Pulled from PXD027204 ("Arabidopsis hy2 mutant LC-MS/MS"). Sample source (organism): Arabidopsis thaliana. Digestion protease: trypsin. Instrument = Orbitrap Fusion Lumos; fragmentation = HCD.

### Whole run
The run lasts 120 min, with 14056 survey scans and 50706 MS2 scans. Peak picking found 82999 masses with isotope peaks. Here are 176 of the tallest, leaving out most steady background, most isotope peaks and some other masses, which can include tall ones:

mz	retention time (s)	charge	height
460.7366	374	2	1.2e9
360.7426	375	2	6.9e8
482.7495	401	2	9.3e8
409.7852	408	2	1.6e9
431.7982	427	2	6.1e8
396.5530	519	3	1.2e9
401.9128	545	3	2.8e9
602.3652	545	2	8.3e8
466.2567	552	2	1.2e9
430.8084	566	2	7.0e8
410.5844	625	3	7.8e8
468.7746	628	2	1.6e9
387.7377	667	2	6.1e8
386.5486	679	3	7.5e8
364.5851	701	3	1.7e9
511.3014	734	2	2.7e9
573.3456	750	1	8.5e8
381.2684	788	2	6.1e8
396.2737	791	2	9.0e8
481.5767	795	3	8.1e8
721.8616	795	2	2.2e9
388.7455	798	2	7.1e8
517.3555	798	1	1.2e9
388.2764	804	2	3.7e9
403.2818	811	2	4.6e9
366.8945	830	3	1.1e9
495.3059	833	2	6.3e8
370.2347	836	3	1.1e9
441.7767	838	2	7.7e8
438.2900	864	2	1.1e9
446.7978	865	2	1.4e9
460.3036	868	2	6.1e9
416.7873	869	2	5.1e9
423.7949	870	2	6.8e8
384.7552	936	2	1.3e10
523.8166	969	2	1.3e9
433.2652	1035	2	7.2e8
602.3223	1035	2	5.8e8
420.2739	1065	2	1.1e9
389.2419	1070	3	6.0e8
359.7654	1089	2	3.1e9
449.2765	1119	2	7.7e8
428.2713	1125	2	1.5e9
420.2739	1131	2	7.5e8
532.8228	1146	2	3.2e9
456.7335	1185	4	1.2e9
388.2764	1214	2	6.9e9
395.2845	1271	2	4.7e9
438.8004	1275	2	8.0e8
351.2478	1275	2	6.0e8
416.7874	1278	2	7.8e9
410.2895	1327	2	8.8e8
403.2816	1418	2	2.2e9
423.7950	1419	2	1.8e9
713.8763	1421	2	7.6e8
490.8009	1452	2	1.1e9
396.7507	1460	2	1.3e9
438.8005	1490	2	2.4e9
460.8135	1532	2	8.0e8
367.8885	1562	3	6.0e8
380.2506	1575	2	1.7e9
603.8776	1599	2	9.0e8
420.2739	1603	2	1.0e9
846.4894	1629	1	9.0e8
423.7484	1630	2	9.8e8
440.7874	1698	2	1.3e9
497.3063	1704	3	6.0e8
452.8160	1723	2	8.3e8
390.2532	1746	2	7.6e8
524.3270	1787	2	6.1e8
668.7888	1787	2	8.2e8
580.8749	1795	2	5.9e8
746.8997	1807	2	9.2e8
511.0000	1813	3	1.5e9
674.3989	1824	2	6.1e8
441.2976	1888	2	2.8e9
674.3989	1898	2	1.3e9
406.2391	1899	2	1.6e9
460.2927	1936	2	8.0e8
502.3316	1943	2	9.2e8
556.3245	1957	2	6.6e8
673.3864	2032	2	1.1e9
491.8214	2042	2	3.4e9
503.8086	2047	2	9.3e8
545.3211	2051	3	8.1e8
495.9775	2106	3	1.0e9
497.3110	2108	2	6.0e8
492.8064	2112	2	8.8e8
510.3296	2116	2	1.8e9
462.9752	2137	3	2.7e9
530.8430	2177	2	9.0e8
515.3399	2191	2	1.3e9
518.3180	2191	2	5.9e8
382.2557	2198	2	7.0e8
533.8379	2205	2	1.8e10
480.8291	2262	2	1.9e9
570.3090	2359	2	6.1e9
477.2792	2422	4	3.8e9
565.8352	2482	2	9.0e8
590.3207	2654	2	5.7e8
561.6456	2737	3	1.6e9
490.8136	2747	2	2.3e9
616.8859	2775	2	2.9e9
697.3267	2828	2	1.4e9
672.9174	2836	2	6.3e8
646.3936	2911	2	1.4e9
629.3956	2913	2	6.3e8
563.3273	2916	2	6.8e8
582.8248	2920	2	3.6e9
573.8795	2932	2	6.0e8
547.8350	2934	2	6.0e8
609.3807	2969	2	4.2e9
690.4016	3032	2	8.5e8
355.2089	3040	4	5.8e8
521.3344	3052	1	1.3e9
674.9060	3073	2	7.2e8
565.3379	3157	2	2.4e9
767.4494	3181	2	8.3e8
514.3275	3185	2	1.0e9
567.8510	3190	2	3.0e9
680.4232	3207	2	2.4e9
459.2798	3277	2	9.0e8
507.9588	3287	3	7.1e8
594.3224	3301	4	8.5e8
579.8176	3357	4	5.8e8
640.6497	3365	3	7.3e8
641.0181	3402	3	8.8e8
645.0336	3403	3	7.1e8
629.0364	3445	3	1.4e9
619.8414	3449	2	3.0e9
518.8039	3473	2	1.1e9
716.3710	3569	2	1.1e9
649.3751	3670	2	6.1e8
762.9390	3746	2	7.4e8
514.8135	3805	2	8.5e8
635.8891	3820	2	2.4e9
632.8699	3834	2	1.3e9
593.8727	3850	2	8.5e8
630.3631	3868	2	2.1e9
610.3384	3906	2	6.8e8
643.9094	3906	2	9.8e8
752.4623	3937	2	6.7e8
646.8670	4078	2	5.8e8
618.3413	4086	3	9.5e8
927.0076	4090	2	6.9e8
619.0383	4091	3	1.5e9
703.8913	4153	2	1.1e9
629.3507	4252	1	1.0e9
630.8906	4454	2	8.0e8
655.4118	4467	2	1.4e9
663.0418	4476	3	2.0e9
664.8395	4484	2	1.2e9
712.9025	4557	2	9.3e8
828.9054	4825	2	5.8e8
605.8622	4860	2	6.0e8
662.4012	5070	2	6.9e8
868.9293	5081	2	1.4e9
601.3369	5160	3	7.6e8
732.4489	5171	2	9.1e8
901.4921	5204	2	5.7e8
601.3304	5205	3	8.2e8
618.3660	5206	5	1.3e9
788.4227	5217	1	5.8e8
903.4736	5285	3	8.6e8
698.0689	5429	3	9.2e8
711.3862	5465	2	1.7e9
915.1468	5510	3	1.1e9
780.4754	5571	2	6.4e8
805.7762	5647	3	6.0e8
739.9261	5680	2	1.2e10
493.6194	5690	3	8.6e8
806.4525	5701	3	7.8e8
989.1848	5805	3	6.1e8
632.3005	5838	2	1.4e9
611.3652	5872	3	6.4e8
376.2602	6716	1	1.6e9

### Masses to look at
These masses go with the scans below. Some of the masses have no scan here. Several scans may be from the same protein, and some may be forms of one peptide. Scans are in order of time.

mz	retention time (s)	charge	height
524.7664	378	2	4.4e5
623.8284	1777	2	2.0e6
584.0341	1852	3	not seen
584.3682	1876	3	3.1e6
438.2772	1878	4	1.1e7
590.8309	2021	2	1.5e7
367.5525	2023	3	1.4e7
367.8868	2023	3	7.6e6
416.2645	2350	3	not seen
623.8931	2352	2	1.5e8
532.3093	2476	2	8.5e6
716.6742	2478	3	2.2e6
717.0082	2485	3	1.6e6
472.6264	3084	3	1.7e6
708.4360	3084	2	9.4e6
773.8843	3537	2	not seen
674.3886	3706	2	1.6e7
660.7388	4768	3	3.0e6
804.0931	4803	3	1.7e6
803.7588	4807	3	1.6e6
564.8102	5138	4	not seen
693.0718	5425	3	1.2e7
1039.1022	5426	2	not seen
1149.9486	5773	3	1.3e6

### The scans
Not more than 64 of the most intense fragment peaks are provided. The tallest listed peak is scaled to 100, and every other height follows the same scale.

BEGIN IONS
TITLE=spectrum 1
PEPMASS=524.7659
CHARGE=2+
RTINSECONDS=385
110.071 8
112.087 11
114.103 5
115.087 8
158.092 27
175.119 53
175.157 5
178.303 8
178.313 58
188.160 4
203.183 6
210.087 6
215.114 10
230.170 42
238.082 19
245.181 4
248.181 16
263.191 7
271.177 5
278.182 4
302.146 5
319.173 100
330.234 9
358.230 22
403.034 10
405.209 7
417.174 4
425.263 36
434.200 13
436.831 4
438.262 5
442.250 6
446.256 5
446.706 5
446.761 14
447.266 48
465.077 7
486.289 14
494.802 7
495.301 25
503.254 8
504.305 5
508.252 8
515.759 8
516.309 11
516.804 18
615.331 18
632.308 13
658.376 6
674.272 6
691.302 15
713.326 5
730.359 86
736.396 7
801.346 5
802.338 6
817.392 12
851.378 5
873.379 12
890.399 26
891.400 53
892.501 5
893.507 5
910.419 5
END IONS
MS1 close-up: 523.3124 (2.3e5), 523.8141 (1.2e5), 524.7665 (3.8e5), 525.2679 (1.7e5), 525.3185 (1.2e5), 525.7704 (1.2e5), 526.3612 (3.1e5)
Candidate sequences:
* (+229.16)-QQEDSGR (85%)
Source protein: U3 snoRNP-associated protein-like YAO (YAO, Q9M0V4)
Peak labels: 319.173 (y3), 730.359 (b4), 175.119 (y1), 230.170 (cleaved tag), 158.092 (y1-NH3), 358.230 (b1), 615.331 (b3), 691.302 (y6), 486.289 (b2), 434.200 (y4), 817.392 (b5), 112.087 (R-NH3 immonium), 215.114 (y2-NH3), 330.234 (a1), 515.759 (precursor-H2O 2+), 674.272 (y6-NH3), 713.326 (b4-NH3), 302.146 (y3-NH3), 417.174 (y4-NH3)

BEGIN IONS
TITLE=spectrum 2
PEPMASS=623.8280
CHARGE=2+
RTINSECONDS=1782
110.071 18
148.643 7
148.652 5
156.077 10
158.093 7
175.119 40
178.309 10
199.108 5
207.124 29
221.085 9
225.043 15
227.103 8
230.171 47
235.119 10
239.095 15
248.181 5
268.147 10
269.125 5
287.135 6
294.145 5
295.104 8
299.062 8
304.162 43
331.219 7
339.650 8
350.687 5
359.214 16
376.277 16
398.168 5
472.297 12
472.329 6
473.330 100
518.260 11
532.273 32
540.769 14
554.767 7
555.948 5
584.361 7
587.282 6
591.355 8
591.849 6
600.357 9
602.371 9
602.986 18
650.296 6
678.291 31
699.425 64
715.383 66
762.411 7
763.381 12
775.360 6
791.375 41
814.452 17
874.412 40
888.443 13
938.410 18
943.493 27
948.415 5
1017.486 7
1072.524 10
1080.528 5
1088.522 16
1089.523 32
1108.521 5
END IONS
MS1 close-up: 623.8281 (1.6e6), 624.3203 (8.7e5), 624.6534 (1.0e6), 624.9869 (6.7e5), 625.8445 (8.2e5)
Candidate sequences:
* (+229.16)-EIQDVEER (99%)
Source protein: CRS1 / YhbY (CRM) domain-containing protein (EMB1865, Q9LS51)
Peak labels: 715.383 (b4), 230.171 (cleaved tag), 304.162 (y2), 175.119 (y1), 532.273 (y4), 943.493 (b6), 814.452 (b5), 359.214 (b1), 888.443 (y7), 472.297 (b2), 600.357 (b3), 331.219 (a1), 158.093 (y1-NH3), 775.360 (y6), 287.135 (y2-NH3)
Apparently also in the isolation window: (+229.16)-C(+57.02)QC(+57.02)LM(+15.99)PHPEPK(+229.16) (3+, m/z 624.32): 376.277 (y1), 473.330 (y2), 518.260 (b2), 602.371 (y3), 678.291 (b3), 699.425 (y4), 791.375 (b4), 938.410 (b5)

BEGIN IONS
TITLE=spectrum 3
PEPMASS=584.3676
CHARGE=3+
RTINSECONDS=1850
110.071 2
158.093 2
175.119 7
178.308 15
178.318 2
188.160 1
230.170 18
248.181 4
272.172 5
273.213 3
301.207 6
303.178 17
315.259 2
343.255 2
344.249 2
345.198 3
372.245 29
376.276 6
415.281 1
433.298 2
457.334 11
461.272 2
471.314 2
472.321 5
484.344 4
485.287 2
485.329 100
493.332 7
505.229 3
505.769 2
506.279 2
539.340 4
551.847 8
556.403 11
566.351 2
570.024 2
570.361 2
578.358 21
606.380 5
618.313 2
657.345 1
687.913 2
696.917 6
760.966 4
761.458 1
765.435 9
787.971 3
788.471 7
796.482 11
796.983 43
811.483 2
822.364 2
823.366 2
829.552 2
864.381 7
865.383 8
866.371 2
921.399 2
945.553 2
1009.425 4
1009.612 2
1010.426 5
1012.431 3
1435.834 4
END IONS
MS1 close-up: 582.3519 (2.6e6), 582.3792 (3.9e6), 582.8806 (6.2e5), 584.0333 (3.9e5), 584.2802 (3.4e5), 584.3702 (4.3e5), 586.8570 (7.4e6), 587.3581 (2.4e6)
Candidate sequences:
* (+229.16)-K(+229.16)IERPEYK(+229.16) with an M+1 precursor (40%)
Source protein: Lactoylglutathione lyase GLX1 (GLX1, O65398), if the peptide is right
Peak labels: 578.358 (precursor-NH3 3+), 230.170 (cleaved tag), 765.435 (y4), 493.332 (b4 2+), 376.276 (y1), 606.380 (b6 2+), 539.340 (y2), 829.552 (b3), 687.913 (b7 2+), 461.272 (y5 2+), 415.281 (b3 2+)

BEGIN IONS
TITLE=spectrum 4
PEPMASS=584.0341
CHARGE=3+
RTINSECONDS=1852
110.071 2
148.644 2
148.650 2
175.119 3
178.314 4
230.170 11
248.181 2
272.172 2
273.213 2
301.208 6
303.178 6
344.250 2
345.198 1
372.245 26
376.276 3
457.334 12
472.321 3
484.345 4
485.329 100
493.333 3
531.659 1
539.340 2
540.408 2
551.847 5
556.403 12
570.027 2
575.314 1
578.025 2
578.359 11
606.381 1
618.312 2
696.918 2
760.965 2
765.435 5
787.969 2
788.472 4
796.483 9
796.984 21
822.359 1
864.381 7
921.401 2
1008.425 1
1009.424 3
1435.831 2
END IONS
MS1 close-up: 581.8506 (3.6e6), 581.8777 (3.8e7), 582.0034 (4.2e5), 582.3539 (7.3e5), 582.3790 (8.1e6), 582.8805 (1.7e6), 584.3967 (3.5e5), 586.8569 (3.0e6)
Candidate sequences:
* (+229.16)-K(+229.16)IERPEYK(+229.16) (90%)
Source protein: Lactoylglutathione lyase GLX1 (GLX1, O65398)
Peak labels: 230.170 (cleaved tag), 578.359 (precursor-NH3 3+), 765.435 (y4), 493.333 (b4 2+), 376.276 (y1), 539.340 (y2), 578.025 (precursor-H2O 3+), 606.381 (b6 2+)
Apparently also in the isolation window: (+229.16)-DC(+57.02)LMDGAR (2+, m/z 583.78): 175.119 (y1), 303.178 (y3), 618.312 (b3), 822.359 (y7), 864.381 (b5), 921.401 (b6)

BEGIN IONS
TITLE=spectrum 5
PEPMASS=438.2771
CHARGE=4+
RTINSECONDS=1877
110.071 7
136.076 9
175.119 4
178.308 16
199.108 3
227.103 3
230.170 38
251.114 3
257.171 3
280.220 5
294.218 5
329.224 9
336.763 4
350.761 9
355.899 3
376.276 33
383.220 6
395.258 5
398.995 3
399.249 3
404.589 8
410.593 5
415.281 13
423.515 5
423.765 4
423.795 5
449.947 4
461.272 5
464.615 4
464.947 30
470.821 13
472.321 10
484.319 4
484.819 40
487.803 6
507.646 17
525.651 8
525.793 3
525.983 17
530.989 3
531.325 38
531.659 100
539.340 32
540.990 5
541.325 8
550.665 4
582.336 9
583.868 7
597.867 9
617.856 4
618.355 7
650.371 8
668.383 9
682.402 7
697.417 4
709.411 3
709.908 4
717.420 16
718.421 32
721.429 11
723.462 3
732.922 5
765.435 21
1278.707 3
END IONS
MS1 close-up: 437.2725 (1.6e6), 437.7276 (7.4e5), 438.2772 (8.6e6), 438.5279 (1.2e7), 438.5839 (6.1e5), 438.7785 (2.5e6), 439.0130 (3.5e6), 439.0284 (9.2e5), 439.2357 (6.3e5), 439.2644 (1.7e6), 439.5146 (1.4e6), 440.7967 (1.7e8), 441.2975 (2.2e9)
The same neutral mass as scan 4, in a different charge state and at about the same time. The peaks in common include that scan's y1, y2 and y4.
Candidate sequences:
* (+229.16)-K(+229.16)IERPEYK(+229.16) (99%)
Source protein: Lactoylglutathione lyase GLX1 (GLX1, O65398)
Peak labels: 484.819 (b4-NH3 2+), 230.170 (cleaved tag), 376.276 (y1), 539.340 (y2), 765.435 (y4), 415.281 (b3 2+), 597.867 (b6-NH3 2+), 350.761 (b2 2+), 136.076 (Y immonium), 668.383 (y3), 329.224 (b4 3+), 582.336 (y7 2+), 650.371 (y3-H2O), 404.589 (b6 3+), 383.220 (y4 2+), 461.272 (y5 2+), 294.218 (b1 2+), 525.793 (y6 2+)

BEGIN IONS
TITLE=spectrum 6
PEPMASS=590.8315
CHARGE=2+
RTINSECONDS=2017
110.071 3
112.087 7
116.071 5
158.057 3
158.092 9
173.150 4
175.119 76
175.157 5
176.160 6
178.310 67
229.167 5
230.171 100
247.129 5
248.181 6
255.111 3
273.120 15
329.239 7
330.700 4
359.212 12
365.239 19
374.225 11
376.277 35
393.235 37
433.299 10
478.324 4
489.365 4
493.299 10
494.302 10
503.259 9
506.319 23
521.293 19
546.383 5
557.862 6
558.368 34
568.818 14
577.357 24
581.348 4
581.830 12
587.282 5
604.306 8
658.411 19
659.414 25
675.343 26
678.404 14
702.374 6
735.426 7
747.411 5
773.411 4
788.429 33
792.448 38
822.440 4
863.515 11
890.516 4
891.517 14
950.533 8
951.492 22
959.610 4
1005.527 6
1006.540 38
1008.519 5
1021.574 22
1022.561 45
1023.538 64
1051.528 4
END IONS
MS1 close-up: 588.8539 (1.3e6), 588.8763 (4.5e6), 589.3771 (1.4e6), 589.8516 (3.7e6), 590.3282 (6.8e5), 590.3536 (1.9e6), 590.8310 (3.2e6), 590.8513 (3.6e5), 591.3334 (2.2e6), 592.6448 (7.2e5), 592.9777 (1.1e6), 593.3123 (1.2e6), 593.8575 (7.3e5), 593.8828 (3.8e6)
Candidate sequences:
* (+229.16)-YLATGGVDR (99%)
Source protein: U3 snoRNP-associated protein-like YAO (YAO, Q9M0V4)
Peak labels: 230.171 (cleaved tag), 175.119 (y1), 1006.540 (b8), 792.448 (b6), 393.235 (b1), 788.429 (y8), 675.343 (y7), 577.357 (b3), 506.319 (b2), 365.239 (a1), 273.120 (y2-NH3), 678.404 (b4), 891.517 (b7), 581.830 (precursor-H2O 2+), 863.515 (a7), 158.092 (y1-NH3), 503.259 (y5), 604.306 (y6), 735.426 (b5), 112.087 (R-NH3 immonium), 587.282 (y6-NH3), 478.324 (a2)

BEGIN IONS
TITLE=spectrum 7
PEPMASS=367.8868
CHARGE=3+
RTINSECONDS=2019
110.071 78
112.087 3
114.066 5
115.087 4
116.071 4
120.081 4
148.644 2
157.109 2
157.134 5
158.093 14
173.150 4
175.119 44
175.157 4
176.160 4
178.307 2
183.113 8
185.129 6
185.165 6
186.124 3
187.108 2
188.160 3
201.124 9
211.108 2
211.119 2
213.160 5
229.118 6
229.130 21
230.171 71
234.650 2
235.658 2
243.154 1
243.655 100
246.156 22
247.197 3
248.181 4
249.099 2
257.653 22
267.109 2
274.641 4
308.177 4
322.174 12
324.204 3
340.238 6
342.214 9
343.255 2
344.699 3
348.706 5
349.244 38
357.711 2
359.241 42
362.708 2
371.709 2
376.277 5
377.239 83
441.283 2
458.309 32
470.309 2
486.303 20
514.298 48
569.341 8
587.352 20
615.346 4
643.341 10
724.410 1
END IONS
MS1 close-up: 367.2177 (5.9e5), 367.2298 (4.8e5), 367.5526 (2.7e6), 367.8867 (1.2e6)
Candidate sequences:
* (+229.16)-FHEVLAR with an M+1 precursor (95%)
Source protein: CRS1 / YhbY (CRM) domain-containing protein (EMB1865, Q9LS51)
Peak labels: 377.239 (b1), 110.071 (H immonium), 230.171 (cleaved tag), 514.298 (b2), 175.119 (y1), 359.241 (y3), 349.244 (a1), 458.309 (y4), 246.156 (y2), 257.653 (b2 2+), 229.130 (y2-NH3), 587.352 (y5), 486.303 (a2), 158.093 (y1-NH3), 322.174 (b3 2+), 643.341 (b3), 201.124 (EV-CO internal), 342.214 (y3-NH3), 569.341 (y5-H2O), 229.118 (EV internal), 185.129 (LA internal), 185.165 (VL-CO internal), 213.160 (VL internal), 157.134 (LA-CO internal), 120.081 (F immonium), 615.346 (a3), 112.087 (R-NH3 immonium), 362.708 (y6 2+), 267.109 (HE internal), 211.108 (EV-H2O internal), 441.283 (y4-NH3), 371.709 (b4 2+), 157.109 (y1-H2O), 249.099 (HE-H2O internal), 724.410 (y6)

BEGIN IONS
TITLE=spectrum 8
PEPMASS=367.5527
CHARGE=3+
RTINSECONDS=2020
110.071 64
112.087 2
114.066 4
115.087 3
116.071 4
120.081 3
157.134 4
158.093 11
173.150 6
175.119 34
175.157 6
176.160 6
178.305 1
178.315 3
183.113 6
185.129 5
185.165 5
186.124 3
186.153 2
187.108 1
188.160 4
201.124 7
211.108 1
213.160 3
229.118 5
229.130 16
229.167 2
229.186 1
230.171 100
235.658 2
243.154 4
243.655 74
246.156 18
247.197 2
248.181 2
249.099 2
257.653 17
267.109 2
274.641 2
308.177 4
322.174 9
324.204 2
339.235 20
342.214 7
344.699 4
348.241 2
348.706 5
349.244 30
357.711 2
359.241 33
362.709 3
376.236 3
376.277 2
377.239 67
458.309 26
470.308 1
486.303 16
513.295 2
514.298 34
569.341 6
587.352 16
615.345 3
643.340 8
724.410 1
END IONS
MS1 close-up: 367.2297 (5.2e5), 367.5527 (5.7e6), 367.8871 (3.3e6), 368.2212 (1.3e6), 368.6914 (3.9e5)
Candidate sequences:
* (+229.16)-FHEVLAR (90%)
* (+229.16)-FHEVIAR (5%)
These differ only by I and L, which have the same mass.
Source protein: CRS1 / YhbY (CRM) domain-containing protein (EMB1865, Q9LS51)
Peak labels, assuming the first: 230.171 (cleaved tag), 377.239 (b1), 110.071 (H immonium), 514.298 (b2), 175.119 (y1), 359.241 (y3), 349.244 (a1), 458.309 (y4), 246.156 (y2), 257.653 (b2 2+), 486.303 (a2), 229.130 (y2-NH3), 587.352 (y5), 158.093 (y1-NH3), 322.174 (b3 2+), 643.340 (b3), 201.124 (EV-CO internal), 342.214 (y3-NH3), 569.341 (y5-H2O), 229.118 (EV internal), 185.129 (LA internal), 185.165 (VL-CO internal), 157.134 (LA-CO internal), 213.160 (VL internal), 120.081 (F immonium), 615.345 (a3), 362.709 (y6 2+), 112.087 (R-NH3 immonium), 267.109 (HE internal), 249.099 (HE-H2O internal), 724.410 (y6), 211.108 (EV-H2O internal)

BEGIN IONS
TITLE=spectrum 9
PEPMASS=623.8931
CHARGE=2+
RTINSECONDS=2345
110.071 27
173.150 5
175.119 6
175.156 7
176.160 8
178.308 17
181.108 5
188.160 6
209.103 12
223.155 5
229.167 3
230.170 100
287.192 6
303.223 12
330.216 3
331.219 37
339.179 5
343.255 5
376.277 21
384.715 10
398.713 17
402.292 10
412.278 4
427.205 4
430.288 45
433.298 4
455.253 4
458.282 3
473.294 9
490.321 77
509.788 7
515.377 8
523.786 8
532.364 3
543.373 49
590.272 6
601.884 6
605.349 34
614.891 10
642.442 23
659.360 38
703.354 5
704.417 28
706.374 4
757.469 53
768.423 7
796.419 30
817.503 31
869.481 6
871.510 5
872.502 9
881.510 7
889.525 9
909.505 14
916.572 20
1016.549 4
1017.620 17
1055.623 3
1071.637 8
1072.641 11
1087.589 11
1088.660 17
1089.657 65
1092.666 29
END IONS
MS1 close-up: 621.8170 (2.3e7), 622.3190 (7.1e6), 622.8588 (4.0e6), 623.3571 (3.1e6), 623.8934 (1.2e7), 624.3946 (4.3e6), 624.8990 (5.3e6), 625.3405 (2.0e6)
Candidate sequences:
* (+229.16)-TVLVDNK(+229.16) (99%)
Source protein: Lactoylglutathione lyase GLX1 (GLX1, O65398)
Peak labels: 230.170 (cleaved tag), 490.321 (y2), 757.469 (b5), 543.373 (b3), 430.288 (b2), 331.219 (b1), 605.349 (y3), 817.503 (y5), 704.417 (y4), 642.442 (b4), 376.277 (y1), 916.572 (y6), 303.223 (a1), 402.292 (a2), 614.891 (precursor-H2O 2+), 473.294 (y2-NH3), 515.377 (a3), 871.510 (b6), 412.278 (b2-H2O)

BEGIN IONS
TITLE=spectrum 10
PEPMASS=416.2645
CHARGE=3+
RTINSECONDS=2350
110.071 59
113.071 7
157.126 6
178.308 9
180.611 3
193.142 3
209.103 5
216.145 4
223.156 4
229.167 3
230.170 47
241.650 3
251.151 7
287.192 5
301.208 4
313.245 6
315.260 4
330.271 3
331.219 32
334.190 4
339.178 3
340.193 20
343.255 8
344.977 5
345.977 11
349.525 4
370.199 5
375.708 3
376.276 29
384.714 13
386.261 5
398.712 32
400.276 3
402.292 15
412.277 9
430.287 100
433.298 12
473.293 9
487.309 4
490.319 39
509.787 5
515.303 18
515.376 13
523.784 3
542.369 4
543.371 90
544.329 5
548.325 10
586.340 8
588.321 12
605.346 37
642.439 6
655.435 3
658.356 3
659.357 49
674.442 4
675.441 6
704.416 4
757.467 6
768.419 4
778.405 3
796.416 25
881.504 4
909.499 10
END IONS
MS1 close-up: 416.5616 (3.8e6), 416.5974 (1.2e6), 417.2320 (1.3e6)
Same neutral mass as scan 9, in a different charge state and at about the same time. The peaks in common include that scan's b2, b3, b4, b5, y1, y2, y3 and y4.
Candidate sequences:
* (+229.16)-TVLVDNK(+229.16) (99%)
Source protein: Lactoylglutathione lyase GLX1 (GLX1, O65398)
Peak labels: 430.287 (b2), 543.371 (b3), 230.170 (cleaved tag), 490.319 (y2), 605.346 (y3), 331.219 (b1), 376.276 (y1), 402.292 (a2), 515.376 (a3), 588.321 (y3-NH3), 412.277 (b2-H2O), 473.293 (y2-NH3), 642.439 (b4), 757.467 (b5), 704.416 (y4)

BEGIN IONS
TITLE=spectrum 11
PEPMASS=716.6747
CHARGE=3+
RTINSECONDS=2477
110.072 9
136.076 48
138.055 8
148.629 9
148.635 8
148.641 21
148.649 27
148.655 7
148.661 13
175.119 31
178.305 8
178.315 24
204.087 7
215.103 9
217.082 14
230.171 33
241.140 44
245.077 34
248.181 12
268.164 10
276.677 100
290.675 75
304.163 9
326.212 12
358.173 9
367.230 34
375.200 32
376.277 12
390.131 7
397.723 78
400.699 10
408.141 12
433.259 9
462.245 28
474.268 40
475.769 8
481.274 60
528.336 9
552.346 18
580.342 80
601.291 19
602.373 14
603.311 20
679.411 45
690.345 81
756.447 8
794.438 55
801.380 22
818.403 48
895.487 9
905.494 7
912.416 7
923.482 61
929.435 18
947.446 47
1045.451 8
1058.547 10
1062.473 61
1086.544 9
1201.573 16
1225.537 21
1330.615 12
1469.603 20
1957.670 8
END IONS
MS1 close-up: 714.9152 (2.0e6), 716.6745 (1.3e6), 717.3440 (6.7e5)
Candidate sequences:
* (+229.16)-HNVVDEYDEQSEVAER (99%)
Source protein: Thioredoxin-like 4, chloroplastic (At1g07700, Q9C5C5)
Peak labels: 690.345 (y6), 580.342 (b3), 397.723 (b5 2+), 290.675 (b3 2+), 923.482 (b6), 1062.473 (y9), 481.274 (b2), 794.438 (b5), 136.076 (Y immonium), 818.403 (y7), 947.446 (y8), 679.411 (b4), 241.140 (b2 2+), 474.268 (y4), 367.230 (b1), 245.077 (DE internal), 230.171 (cleaved tag), 375.200 (y3), 175.119 (y1), 462.245 (b6 2+), 801.380 (y7-NH3), 1225.537 (y10), 1469.603 (y12), 603.311 (y5), 601.291 (b8 2+), 552.346 (a3), 929.435 (y8-H2O), 1201.573 (b8), 217.082 (SE internal), 408.141 (DEY internal), 1330.615 (b9), 400.699 (y7-H2O 2+), 1058.547 (a7), 358.173 (y3-NH3), 110.072 (H immonium), 304.163 (y2), 895.487 (a6), 1086.544 (b7), 215.103 (VD internal), 1045.451 (y9-NH3), 390.131 (DEY-H2O internal)

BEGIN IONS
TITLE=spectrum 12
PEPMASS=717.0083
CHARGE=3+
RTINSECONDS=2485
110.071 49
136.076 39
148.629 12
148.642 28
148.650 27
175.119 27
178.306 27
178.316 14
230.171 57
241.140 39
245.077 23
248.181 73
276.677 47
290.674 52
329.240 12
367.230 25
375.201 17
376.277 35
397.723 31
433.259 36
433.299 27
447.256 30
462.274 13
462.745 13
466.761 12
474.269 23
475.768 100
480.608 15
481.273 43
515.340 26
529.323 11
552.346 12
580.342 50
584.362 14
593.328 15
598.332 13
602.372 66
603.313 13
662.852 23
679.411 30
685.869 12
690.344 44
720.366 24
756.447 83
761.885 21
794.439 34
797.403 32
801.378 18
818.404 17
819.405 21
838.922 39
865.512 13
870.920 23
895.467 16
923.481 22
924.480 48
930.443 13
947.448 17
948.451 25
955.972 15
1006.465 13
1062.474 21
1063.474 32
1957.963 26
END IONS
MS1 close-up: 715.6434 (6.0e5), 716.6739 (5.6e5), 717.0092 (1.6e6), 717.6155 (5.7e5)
Candidate sequences:
* (+229.16)-HNVVDEYDEQSEVAER with an M+1 precursor (99%)
Source protein: Thioredoxin-like 4, chloroplastic (At1g07700, Q9C5C5)
Peak labels: 230.171 (cleaved tag), 290.674 (b3 2+), 580.342 (b3), 110.071 (H immonium), 924.480 (b6 M+1), 690.344 (y6), 481.273 (b2), 136.076 (Y immonium), 241.140 (b2 2+), 794.439 (b5), 1063.474 (y9 M+1), 397.723 (b5 2+), 679.411 (b4), 175.119 (y1), 367.230 (b1), 948.451 (y8 M+1), 474.269 (y4), 923.481 (b6), 819.405 (y7 M+1), 1062.474 (y9), 801.378 (y7-NH3), 947.448 (y8), 818.404 (y7), 375.201 (y3), 603.313 (y5), 552.346 (a3)

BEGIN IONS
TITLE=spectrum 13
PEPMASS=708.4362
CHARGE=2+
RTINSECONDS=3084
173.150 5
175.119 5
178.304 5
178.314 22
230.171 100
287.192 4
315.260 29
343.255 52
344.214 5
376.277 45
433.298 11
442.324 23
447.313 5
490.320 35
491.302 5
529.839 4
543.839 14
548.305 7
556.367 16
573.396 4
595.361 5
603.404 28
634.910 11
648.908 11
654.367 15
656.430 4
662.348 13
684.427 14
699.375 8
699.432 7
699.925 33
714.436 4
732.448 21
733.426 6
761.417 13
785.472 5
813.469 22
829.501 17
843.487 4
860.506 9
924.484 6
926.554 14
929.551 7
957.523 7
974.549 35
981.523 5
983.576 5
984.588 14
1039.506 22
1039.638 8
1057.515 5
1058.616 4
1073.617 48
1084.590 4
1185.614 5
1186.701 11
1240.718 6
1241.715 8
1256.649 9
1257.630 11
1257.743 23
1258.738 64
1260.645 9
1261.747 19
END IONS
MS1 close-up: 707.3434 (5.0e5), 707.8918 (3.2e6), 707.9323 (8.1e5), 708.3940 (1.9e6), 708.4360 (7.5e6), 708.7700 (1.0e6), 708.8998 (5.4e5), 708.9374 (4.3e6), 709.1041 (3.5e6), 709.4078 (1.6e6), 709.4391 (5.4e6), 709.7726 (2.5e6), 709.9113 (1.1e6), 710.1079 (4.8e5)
Candidate sequences:
* (+229.16)-IVNQELGGK(+229.16) (99%)
Source protein: Lactoylglutathione lyase GLX1 (GLX1, O65398)
Peak labels: 230.171 (cleaved tag), 343.255 (b1), 1073.617 (y8), 376.277 (y1), 490.320 (y3), 974.549 (y7), 699.925 (precursor-NH3 2+), 315.260 (a1), 603.404 (y4), 442.324 (b2), 813.469 (b5), 732.448 (y5), 556.367 (b3), 926.554 (b6), 684.427 (b4), 433.298 (y2), 860.506 (y6), 957.523 (y7-NH3), 699.432 (precursor-H2O 2+), 983.576 (b7), 785.472 (a5), 656.430 (a4), 843.487 (y6-NH3), 714.436 (y5-H2O)
Apparently also in the isolation window: (+229.16)-GFNNVYDK(+229.16) (2+, m/z 707.89): 491.302 (y2), 548.305 (b3), 654.367 (y3), 662.348 (b4), 761.417 (b5), 924.484 (b6), 981.523 (y6), 1039.506 (b7)

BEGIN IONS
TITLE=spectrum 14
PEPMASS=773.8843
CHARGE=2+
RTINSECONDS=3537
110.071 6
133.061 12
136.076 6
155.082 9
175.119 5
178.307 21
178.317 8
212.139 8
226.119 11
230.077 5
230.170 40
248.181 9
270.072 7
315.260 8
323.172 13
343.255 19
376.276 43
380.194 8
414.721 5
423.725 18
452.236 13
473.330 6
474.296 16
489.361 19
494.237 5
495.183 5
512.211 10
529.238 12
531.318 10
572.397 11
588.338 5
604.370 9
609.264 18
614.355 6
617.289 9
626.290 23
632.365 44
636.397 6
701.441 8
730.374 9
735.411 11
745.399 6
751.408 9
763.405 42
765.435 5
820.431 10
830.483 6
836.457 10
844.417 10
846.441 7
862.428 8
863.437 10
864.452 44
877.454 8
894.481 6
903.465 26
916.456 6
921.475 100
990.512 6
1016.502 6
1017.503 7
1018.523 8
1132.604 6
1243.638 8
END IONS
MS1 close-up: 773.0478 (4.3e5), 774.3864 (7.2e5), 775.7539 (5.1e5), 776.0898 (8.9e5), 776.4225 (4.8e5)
Candidate sequences:
* (+229.16)-LMGTMTGPPQGNN (99%)
Source protein: DUF21 domain-containing protein At4g14230 (CBSDUF2, Q4V3C7)
Peak labels: 921.475 (b7), 632.365 (b4), 864.452 (b6), 763.405 (b5), 230.170 (cleaved tag), 903.465 (b7-H2O), 626.290 (y6), 343.255 (b1), 609.264 (y6-NH3), 474.296 (b2), 323.172 (PPQ internal), 529.238 (y5), 133.061 (y1), 735.411 (a5), 226.119 (PQ internal), 836.457 (a6), 512.211 (y5-NH3), 531.318 (b3), 155.082 (GP internal), 604.370 (a4), 380.194 (GPPQ internal), 1243.638 (b10), 1018.523 (b8), 315.260 (a1), 846.441 (b6-H2O), 745.399 (b5-H2O), 614.355 (b4-H2O), 494.237 (PPQGN internal), 230.077 (y2-NH3)

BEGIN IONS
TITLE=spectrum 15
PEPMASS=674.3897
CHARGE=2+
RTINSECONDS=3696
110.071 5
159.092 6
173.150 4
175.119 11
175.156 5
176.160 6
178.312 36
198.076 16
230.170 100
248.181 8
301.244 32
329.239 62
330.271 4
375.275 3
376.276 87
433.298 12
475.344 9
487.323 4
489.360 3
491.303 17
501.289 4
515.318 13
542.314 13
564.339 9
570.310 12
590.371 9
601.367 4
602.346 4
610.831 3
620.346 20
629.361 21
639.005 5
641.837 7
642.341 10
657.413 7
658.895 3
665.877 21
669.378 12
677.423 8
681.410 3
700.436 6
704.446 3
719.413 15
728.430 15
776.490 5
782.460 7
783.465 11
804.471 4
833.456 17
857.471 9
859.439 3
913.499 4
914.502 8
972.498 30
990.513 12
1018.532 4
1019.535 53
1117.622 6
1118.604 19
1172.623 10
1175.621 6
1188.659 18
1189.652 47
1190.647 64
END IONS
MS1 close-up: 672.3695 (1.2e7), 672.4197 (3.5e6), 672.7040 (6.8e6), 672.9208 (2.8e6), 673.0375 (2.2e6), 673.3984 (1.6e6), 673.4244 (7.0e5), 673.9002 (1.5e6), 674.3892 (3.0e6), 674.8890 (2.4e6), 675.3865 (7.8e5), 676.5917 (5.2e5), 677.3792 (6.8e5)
Candidate sequences:
* (+229.16)-VWNVEDK(+229.16) (99%)
Source protein: U3 snoRNP-associated protein-like YAO (YAO, Q9M0V4)
Peak labels: 230.170 (cleaved tag), 376.276 (y1), 329.239 (b1), 1019.535 (y6), 301.244 (a1), 972.498 (b6), 665.877 (precursor-NH3 2+), 629.361 (b3), 620.346 (y3), 833.456 (y5), 491.303 (y2), 719.413 (y4), 728.430 (b4), 515.318 (b2), 857.471 (b5), 700.436 (a4), 159.092 (W immonium), 601.367 (a3), 487.323 (a2)

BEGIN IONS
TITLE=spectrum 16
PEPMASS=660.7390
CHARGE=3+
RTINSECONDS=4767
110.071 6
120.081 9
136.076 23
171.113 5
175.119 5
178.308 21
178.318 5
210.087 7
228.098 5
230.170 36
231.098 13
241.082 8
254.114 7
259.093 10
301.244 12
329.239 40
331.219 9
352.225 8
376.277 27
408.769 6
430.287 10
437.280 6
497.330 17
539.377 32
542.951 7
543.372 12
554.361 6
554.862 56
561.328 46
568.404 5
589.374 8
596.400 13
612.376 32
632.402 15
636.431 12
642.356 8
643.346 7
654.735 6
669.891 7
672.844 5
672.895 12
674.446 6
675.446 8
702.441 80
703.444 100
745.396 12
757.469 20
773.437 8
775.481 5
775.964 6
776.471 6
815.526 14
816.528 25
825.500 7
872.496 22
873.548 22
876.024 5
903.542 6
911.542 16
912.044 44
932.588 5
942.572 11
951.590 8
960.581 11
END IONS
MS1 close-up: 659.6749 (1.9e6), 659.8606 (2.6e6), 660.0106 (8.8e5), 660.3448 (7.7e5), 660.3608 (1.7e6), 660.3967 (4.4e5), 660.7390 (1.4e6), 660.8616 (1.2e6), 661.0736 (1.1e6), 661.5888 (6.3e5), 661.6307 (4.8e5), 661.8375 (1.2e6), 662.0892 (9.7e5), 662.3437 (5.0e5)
Against scan 10, the neutral mass is about 733.42 Da heavier. Recurring here: that scan's b1, b2, b3, b5 and y1.
Candidate sequences:
* (+229.16)-TVLVDN(+0.98)K(+229.16)DFLK(+229.16) (99%)
Source protein: Lactoylglutathione lyase GLX1 (GLX1, O65398)
Peak labels: 554.862 (y5 2+), 230.170 (cleaved tag), 612.376 (y6 2+), 376.277 (y1), 872.496 (b6), 757.469 (b5), 672.895 (b8 2+), 543.372 (b3), 636.431 (y3), 430.287 (b2), 331.219 (b1), 120.081 (F immonium), 825.500 (y10 2+), 669.891 (y7 2+), 776.471 (y9 2+ M+1), 654.735 (precursor-H2O 3+), 775.964 (y9 2+)

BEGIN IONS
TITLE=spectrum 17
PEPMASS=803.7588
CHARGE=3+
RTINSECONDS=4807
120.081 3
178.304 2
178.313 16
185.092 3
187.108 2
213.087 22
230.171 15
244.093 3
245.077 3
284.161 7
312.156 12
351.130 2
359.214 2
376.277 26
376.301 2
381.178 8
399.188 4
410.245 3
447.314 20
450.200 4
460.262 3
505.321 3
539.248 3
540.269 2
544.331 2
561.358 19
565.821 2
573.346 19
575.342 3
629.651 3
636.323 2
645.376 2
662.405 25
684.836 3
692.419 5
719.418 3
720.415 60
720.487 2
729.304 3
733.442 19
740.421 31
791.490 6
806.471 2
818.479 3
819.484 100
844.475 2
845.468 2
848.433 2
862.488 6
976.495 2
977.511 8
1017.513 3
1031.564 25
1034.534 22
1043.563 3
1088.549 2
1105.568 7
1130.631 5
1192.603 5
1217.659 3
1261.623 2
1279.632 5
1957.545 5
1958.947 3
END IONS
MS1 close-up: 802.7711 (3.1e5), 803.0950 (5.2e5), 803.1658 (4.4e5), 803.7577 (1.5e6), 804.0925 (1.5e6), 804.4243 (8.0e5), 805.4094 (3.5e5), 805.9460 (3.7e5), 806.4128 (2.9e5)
Candidate sequences:
* (+229.16)-ETLFVPDVSSAGDEATNAK(+229.16) (99%)
Source protein: CRS1 / YhbY (CRM) domain-containing protein (EMB1865, Q9LS51)
Peak labels: 819.484 (b5), 720.415 (b4), 376.277 (y1), 662.405 (y4), 1031.564 (b7), 1034.534 (y8), 213.087 (PD internal), 447.314 (y2), 561.358 (y3), 733.442 (y5), 573.346 (b3), 230.171 (cleaved tag), 312.156 (VPD internal), 977.511 (y7), 1105.568 (y9), 862.488 (y6), 791.490 (a5), 1130.631 (b8), 1192.603 (y10), 692.419 (a4), 1279.632 (y11), 399.188 (PDVS internal), 460.262 (b2), 120.081 (F immonium), 1217.659 (b9), 1017.513 (y8-NH3), 244.093 (AGD internal), 245.077 (DE internal), 185.092 (PD-CO internal), 544.331 (y3-NH3), 645.376 (y4-NH3), 359.214 (b1), 1261.623 (y11-H2O), 844.475 (y6-H2O), 187.108 (VS internal), 1088.549 (y9-NH3)

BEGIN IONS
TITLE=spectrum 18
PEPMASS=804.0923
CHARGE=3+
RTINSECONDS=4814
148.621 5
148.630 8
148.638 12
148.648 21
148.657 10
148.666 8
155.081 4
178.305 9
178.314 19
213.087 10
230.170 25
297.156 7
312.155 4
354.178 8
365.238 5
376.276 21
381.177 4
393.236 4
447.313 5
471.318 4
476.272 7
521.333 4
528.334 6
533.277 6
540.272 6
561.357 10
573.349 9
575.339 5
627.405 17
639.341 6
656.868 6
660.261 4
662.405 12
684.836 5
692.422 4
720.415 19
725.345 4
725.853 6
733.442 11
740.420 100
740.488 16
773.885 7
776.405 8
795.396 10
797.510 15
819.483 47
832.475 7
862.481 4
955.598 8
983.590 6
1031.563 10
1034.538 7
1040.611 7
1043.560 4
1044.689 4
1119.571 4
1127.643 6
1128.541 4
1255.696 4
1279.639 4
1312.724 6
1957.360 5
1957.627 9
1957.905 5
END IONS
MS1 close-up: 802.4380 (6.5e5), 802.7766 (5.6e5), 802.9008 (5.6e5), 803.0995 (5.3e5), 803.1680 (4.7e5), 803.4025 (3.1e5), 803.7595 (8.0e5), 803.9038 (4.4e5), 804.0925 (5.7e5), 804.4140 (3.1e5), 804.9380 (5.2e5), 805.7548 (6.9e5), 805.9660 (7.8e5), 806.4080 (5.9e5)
Candidate sequences:
* (+229.16)-ETLFVPDVSSAGDEATNAK(+229.16) with an M+1 precursor (99%)
Source protein: CRS1 / YhbY (CRM) domain-containing protein (EMB1865, Q9LS51)
Peak labels: 819.483 (b5), 230.170 (cleaved tag), 376.276 (y1), 720.415 (b4), 662.405 (y4), 733.442 (y5), 1031.563 (b7), 561.357 (y3), 573.349 (b3), 1034.538 (y8), 447.313 (y2), 312.155 (VPD internal), 692.422 (a4), 862.481 (y6), 1279.639 (y11)

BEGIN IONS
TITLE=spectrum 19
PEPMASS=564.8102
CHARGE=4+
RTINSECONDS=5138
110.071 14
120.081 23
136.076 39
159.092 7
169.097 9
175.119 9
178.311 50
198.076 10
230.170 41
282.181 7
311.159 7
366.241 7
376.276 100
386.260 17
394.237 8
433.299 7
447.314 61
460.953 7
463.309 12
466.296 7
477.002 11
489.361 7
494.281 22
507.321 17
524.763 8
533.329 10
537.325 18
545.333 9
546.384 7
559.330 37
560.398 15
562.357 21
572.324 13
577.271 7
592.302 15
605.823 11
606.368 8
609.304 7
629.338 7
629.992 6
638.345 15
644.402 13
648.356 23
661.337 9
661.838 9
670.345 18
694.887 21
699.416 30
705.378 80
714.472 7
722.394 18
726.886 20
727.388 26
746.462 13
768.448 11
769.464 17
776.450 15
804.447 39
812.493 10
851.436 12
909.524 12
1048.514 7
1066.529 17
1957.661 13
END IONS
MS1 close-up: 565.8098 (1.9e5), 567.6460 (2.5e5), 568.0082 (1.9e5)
Candidate sequences:
* (+229.16)-GVFDGVIENM(+15.99)HLHWK(+229.16) (90%)
Source protein: CRS1 / YhbY (CRM) domain-containing protein (EMB1865, Q9LS51)
Peak labels: 376.276 (y1), 705.378 (b5), 230.170 (cleaved tag), 804.447 (b6), 699.416 (y3), 727.388 (y9 2+ M+1), 648.356 (b4), 120.081 (F immonium), 694.887 (y9-CH4SO 2+), 562.357 (y2), 726.886 (y9 2+), 670.345 (y8 2+), 386.260 (b2), 638.345 (y8-CH4SO 2+), 776.450 (a6), 110.071 (H immonium), 605.823 (y7 2+), 533.329 (b3), 812.493 (y4), 661.838 (y8-H2O 2+ M+1), 661.337 (y8-H2O 2+), 545.333 (y2-NH3), 159.092 (W immonium)

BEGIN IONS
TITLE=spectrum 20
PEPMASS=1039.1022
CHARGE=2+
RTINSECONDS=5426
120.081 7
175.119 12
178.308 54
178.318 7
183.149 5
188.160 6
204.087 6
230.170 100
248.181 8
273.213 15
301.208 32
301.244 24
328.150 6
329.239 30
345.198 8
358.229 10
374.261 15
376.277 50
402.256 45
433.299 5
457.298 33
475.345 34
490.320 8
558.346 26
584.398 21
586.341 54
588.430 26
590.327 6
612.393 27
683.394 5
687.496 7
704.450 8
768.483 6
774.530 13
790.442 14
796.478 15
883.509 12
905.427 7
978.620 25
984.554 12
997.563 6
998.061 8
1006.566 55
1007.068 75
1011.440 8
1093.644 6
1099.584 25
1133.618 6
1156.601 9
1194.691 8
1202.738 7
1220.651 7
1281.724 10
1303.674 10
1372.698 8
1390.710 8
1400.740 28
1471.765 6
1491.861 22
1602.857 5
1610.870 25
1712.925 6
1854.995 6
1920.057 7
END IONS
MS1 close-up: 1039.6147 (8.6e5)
Candidate sequences:
* (+229.16)-VQEPLSTDGFSVIVK(+229.16) (99%)
Source protein: U3 snoRNP-associated protein-like YAO (YAO, Q9M0V4)
Peak labels: 230.170 (cleaved tag), 586.341 (b3), 376.277 (y1), 475.345 (y2), 457.298 (b2), 329.239 (b1), 558.346 (a3), 588.430 (y3), 1099.584 (b8), 978.620 (y7), 301.244 (a1), 1491.861 (y12), 796.478 (b5), 774.530 (y5), 883.509 (b6), 984.554 (b7), 1303.674 (b10), 1281.724 (y10), 1156.601 (b9), 1372.698 (b11-H2O), 1390.710 (b11), 1194.691 (y9), 120.081 (F immonium), 687.496 (y4), 768.483 (a5), 1471.765 (b12-H2O), 1093.644 (y8), 1602.857 (b13), 683.394 (b4)

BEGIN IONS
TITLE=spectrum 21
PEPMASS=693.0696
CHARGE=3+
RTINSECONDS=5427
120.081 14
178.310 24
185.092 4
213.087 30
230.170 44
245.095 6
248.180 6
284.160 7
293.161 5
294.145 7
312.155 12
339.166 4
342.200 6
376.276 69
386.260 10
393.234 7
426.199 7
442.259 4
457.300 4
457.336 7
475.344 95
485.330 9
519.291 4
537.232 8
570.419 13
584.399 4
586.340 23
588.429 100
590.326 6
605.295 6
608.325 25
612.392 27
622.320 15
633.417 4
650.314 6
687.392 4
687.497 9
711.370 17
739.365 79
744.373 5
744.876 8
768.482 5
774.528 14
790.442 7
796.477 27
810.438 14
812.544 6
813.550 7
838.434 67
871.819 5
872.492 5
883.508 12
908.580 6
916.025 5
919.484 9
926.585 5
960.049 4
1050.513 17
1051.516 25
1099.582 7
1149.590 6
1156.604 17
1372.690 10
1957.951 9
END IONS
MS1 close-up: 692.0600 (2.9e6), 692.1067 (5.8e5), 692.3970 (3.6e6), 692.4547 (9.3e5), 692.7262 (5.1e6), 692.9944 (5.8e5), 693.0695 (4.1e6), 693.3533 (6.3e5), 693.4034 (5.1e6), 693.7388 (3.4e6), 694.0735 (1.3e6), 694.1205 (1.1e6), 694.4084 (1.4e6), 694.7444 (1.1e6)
Same neutral mass as scan 20, in a different charge state and at about the same time. Shared peaks include that scan's b6, b8, b9, y1, y2, y3, y4 and y5.
Candidate sequences:
* (+229.16)-VQEPLSTDGFSVIVK(+229.16) (99%)
Source protein: U3 snoRNP-associated protein-like YAO (YAO, Q9M0V4)
Peak labels: 588.429 (y3), 475.344 (y2), 376.276 (y1), 230.170 (cleaved tag), 796.477 (b5), 586.340 (b3), 1156.604 (b9), 120.081 (F immonium), 774.528 (y5), 570.419 (y3-H2O), 883.508 (b6), 1372.690 (b11-H2O), 687.497 (y4), 1099.582 (b8), 457.336 (y2-H2O), 768.482 (a5), 687.392 (precursor-NH3 3+), 457.300 (b2)

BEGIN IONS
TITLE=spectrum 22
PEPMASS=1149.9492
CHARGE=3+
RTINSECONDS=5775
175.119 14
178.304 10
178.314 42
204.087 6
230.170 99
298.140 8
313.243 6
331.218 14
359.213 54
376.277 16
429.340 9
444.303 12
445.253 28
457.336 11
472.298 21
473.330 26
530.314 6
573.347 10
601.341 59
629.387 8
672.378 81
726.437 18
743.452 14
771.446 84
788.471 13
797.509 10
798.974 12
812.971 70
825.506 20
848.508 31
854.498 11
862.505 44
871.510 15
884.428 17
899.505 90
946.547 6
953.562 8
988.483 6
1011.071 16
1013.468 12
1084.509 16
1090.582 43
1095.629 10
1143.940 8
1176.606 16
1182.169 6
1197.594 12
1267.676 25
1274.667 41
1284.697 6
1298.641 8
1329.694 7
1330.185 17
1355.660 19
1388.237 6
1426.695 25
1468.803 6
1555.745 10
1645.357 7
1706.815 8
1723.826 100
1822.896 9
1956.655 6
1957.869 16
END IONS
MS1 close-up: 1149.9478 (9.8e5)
Candidate sequences:
* (+229.16)-EIEAVQPVGDK(+229.16)VPAEAGTLAEFYEAQAR with an M+1 precursor (99%)
Source protein: CRS1 / YhbY (CRM) domain-containing protein (EMB1865, Q9LS51)
Peak labels: 1723.826 (y16), 230.170 (cleaved tag), 899.505 (b6), 771.446 (b5), 672.378 (b4), 812.971 (b11 2+), 601.341 (b3), 359.213 (b1), 862.505 (b12 2+), 1090.582 (y18 2+), 1274.667 (y22 2+), 445.253 (y4), 1267.676 (b10), 1426.695 (y13), 472.298 (b2), 825.506 (PVGDK(+229.16)V internal), 1355.660 (y12), 726.437 (PVGDK(+229.16) internal), 1330.185 (y23-NH3 2+), 884.428 (y7), 1176.606 (y20 2+), 1011.071 (b15 2+), 1084.509 (y9), 871.510 (a6), 175.119 (y1), 331.218 (a1), 743.452 (a5), 1197.594 (y10), 1013.468 (y8), 444.303 (a2), 457.336 (K(+229.16)V internal), 1555.745 (y14), 1095.629 (b8), 573.347 (a3), 1822.896 (y17), 429.340 (K(+229.16)V-CO internal), 629.387 (VGDK(+229.16) internal), 1143.940 (precursor-NH3 3+), 1298.641 (y11), 298.140 (PAE internal), 1706.815 (y16-NH3), 1329.694 (y23-H2O 2+), 530.314 (GDK(+229.16) internal), 946.547 (b14 2+), 1182.169 (b19 2+), 1388.237 (y24 2+)

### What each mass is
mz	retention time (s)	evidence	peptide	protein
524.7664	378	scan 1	(+229.16)-QQEDSGR	YAO
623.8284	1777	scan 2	(+229.16)-EIQDVEER	CRS1 / YhbY (CRM) domain-containing protein (Q9LS51)
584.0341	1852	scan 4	(+229.16)-K(+229.16)IERPEYK(+229.16)	GLX1
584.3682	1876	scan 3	(+229.16)-K(+229.16)IERPEYK(+229.16) with an M+1 precursor (only a guess)	GLX1, if the peptide is right
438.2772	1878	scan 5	(+229.16)-K(+229.16)IERPEYK(+229.16)	GLX1
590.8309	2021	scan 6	(+229.16)-YLATGGVDR	YAO
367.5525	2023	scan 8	(+229.16)-FHEVLAR	CRS1 / YhbY (CRM) domain-containing protein (Q9LS51)
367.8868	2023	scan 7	(+229.16)-FHEVLAR with an M+1 precursor	CRS1 / YhbY (CRM) domain-containing protein (Q9LS51)
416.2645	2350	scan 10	(+229.16)-TVLVDNK(+229.16)	GLX1
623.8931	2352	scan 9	(+229.16)-TVLVDNK(+229.16)	GLX1
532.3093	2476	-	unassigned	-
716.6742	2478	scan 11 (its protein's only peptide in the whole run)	(+229.16)-HNVVDEYDEQSEVAER	At1g07700 (rests on one peptide)
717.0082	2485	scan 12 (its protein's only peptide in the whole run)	(+229.16)-HNVVDEYDEQSEVAER with an M+1 precursor	At1g07700 (rests on one peptide)
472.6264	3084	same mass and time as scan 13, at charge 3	(+229.16)-IVNQELGGK(+229.16)	GLX1
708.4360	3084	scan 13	(+229.16)-IVNQELGGK(+229.16)	GLX1
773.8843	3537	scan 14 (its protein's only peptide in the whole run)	(+229.16)-LMGTMTGPPQGNN	CBSDUF2 (rests on one peptide)
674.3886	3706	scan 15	(+229.16)-VWNVEDK(+229.16)	YAO
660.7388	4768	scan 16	(+229.16)-TVLVDN(+0.98)K(+229.16)DFLK(+229.16)	GLX1
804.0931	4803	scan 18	(+229.16)-ETLFVPDVSSAGDEATNAK(+229.16) with an M+1 precursor	CRS1 / YhbY (CRM) domain-containing protein (Q9LS51)
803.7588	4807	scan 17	(+229.16)-ETLFVPDVSSAGDEATNAK(+229.16)	CRS1 / YhbY (CRM) domain-containing protein (Q9LS51)
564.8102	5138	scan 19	(+229.16)-GVFDGVIENM(+15.99)HLHWK(+229.16)	CRS1 / YhbY (CRM) domain-containing protein (Q9LS51)
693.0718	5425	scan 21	(+229.16)-VQEPLSTDGFSVIVK(+229.16)	YAO
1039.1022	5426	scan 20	(+229.16)-VQEPLSTDGFSVIVK(+229.16)	YAO
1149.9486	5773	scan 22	(+229.16)-EIEAVQPVGDK(+229.16)VPAEAGTLAEFYEAQAR with an M+1 precursor	CRS1 / YhbY (CRM) domain-containing protein (Q9LS51)

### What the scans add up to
- Scans 1, 6, 15, 20 and 21: 4 peptides of U3 snoRNP-associated protein-like YAO (YAO, Q9M0V4). These scans cover residues 130-136, 145-159, 236-244 and 290-296 of its 504 residues.
- Scans 2, 7, 8, 17, 18, 19 and 22: 5 peptides of CRS1 / YhbY (CRM) domain-containing protein (EMB1865, Q9LS51). These scans cover residues 291-297, 345-363, 548-555, 560-587 and 678-692 of its 848 residues.
- Scans 4, 5, 9, 10, 13 and 16: 4 peptides of Lactoylglutathione lyase GLX1 (GLX1, O65398). These scans cover residues 176-183, 236-244 and 270-280 of its 283 residues. Scan 3 may belong here too.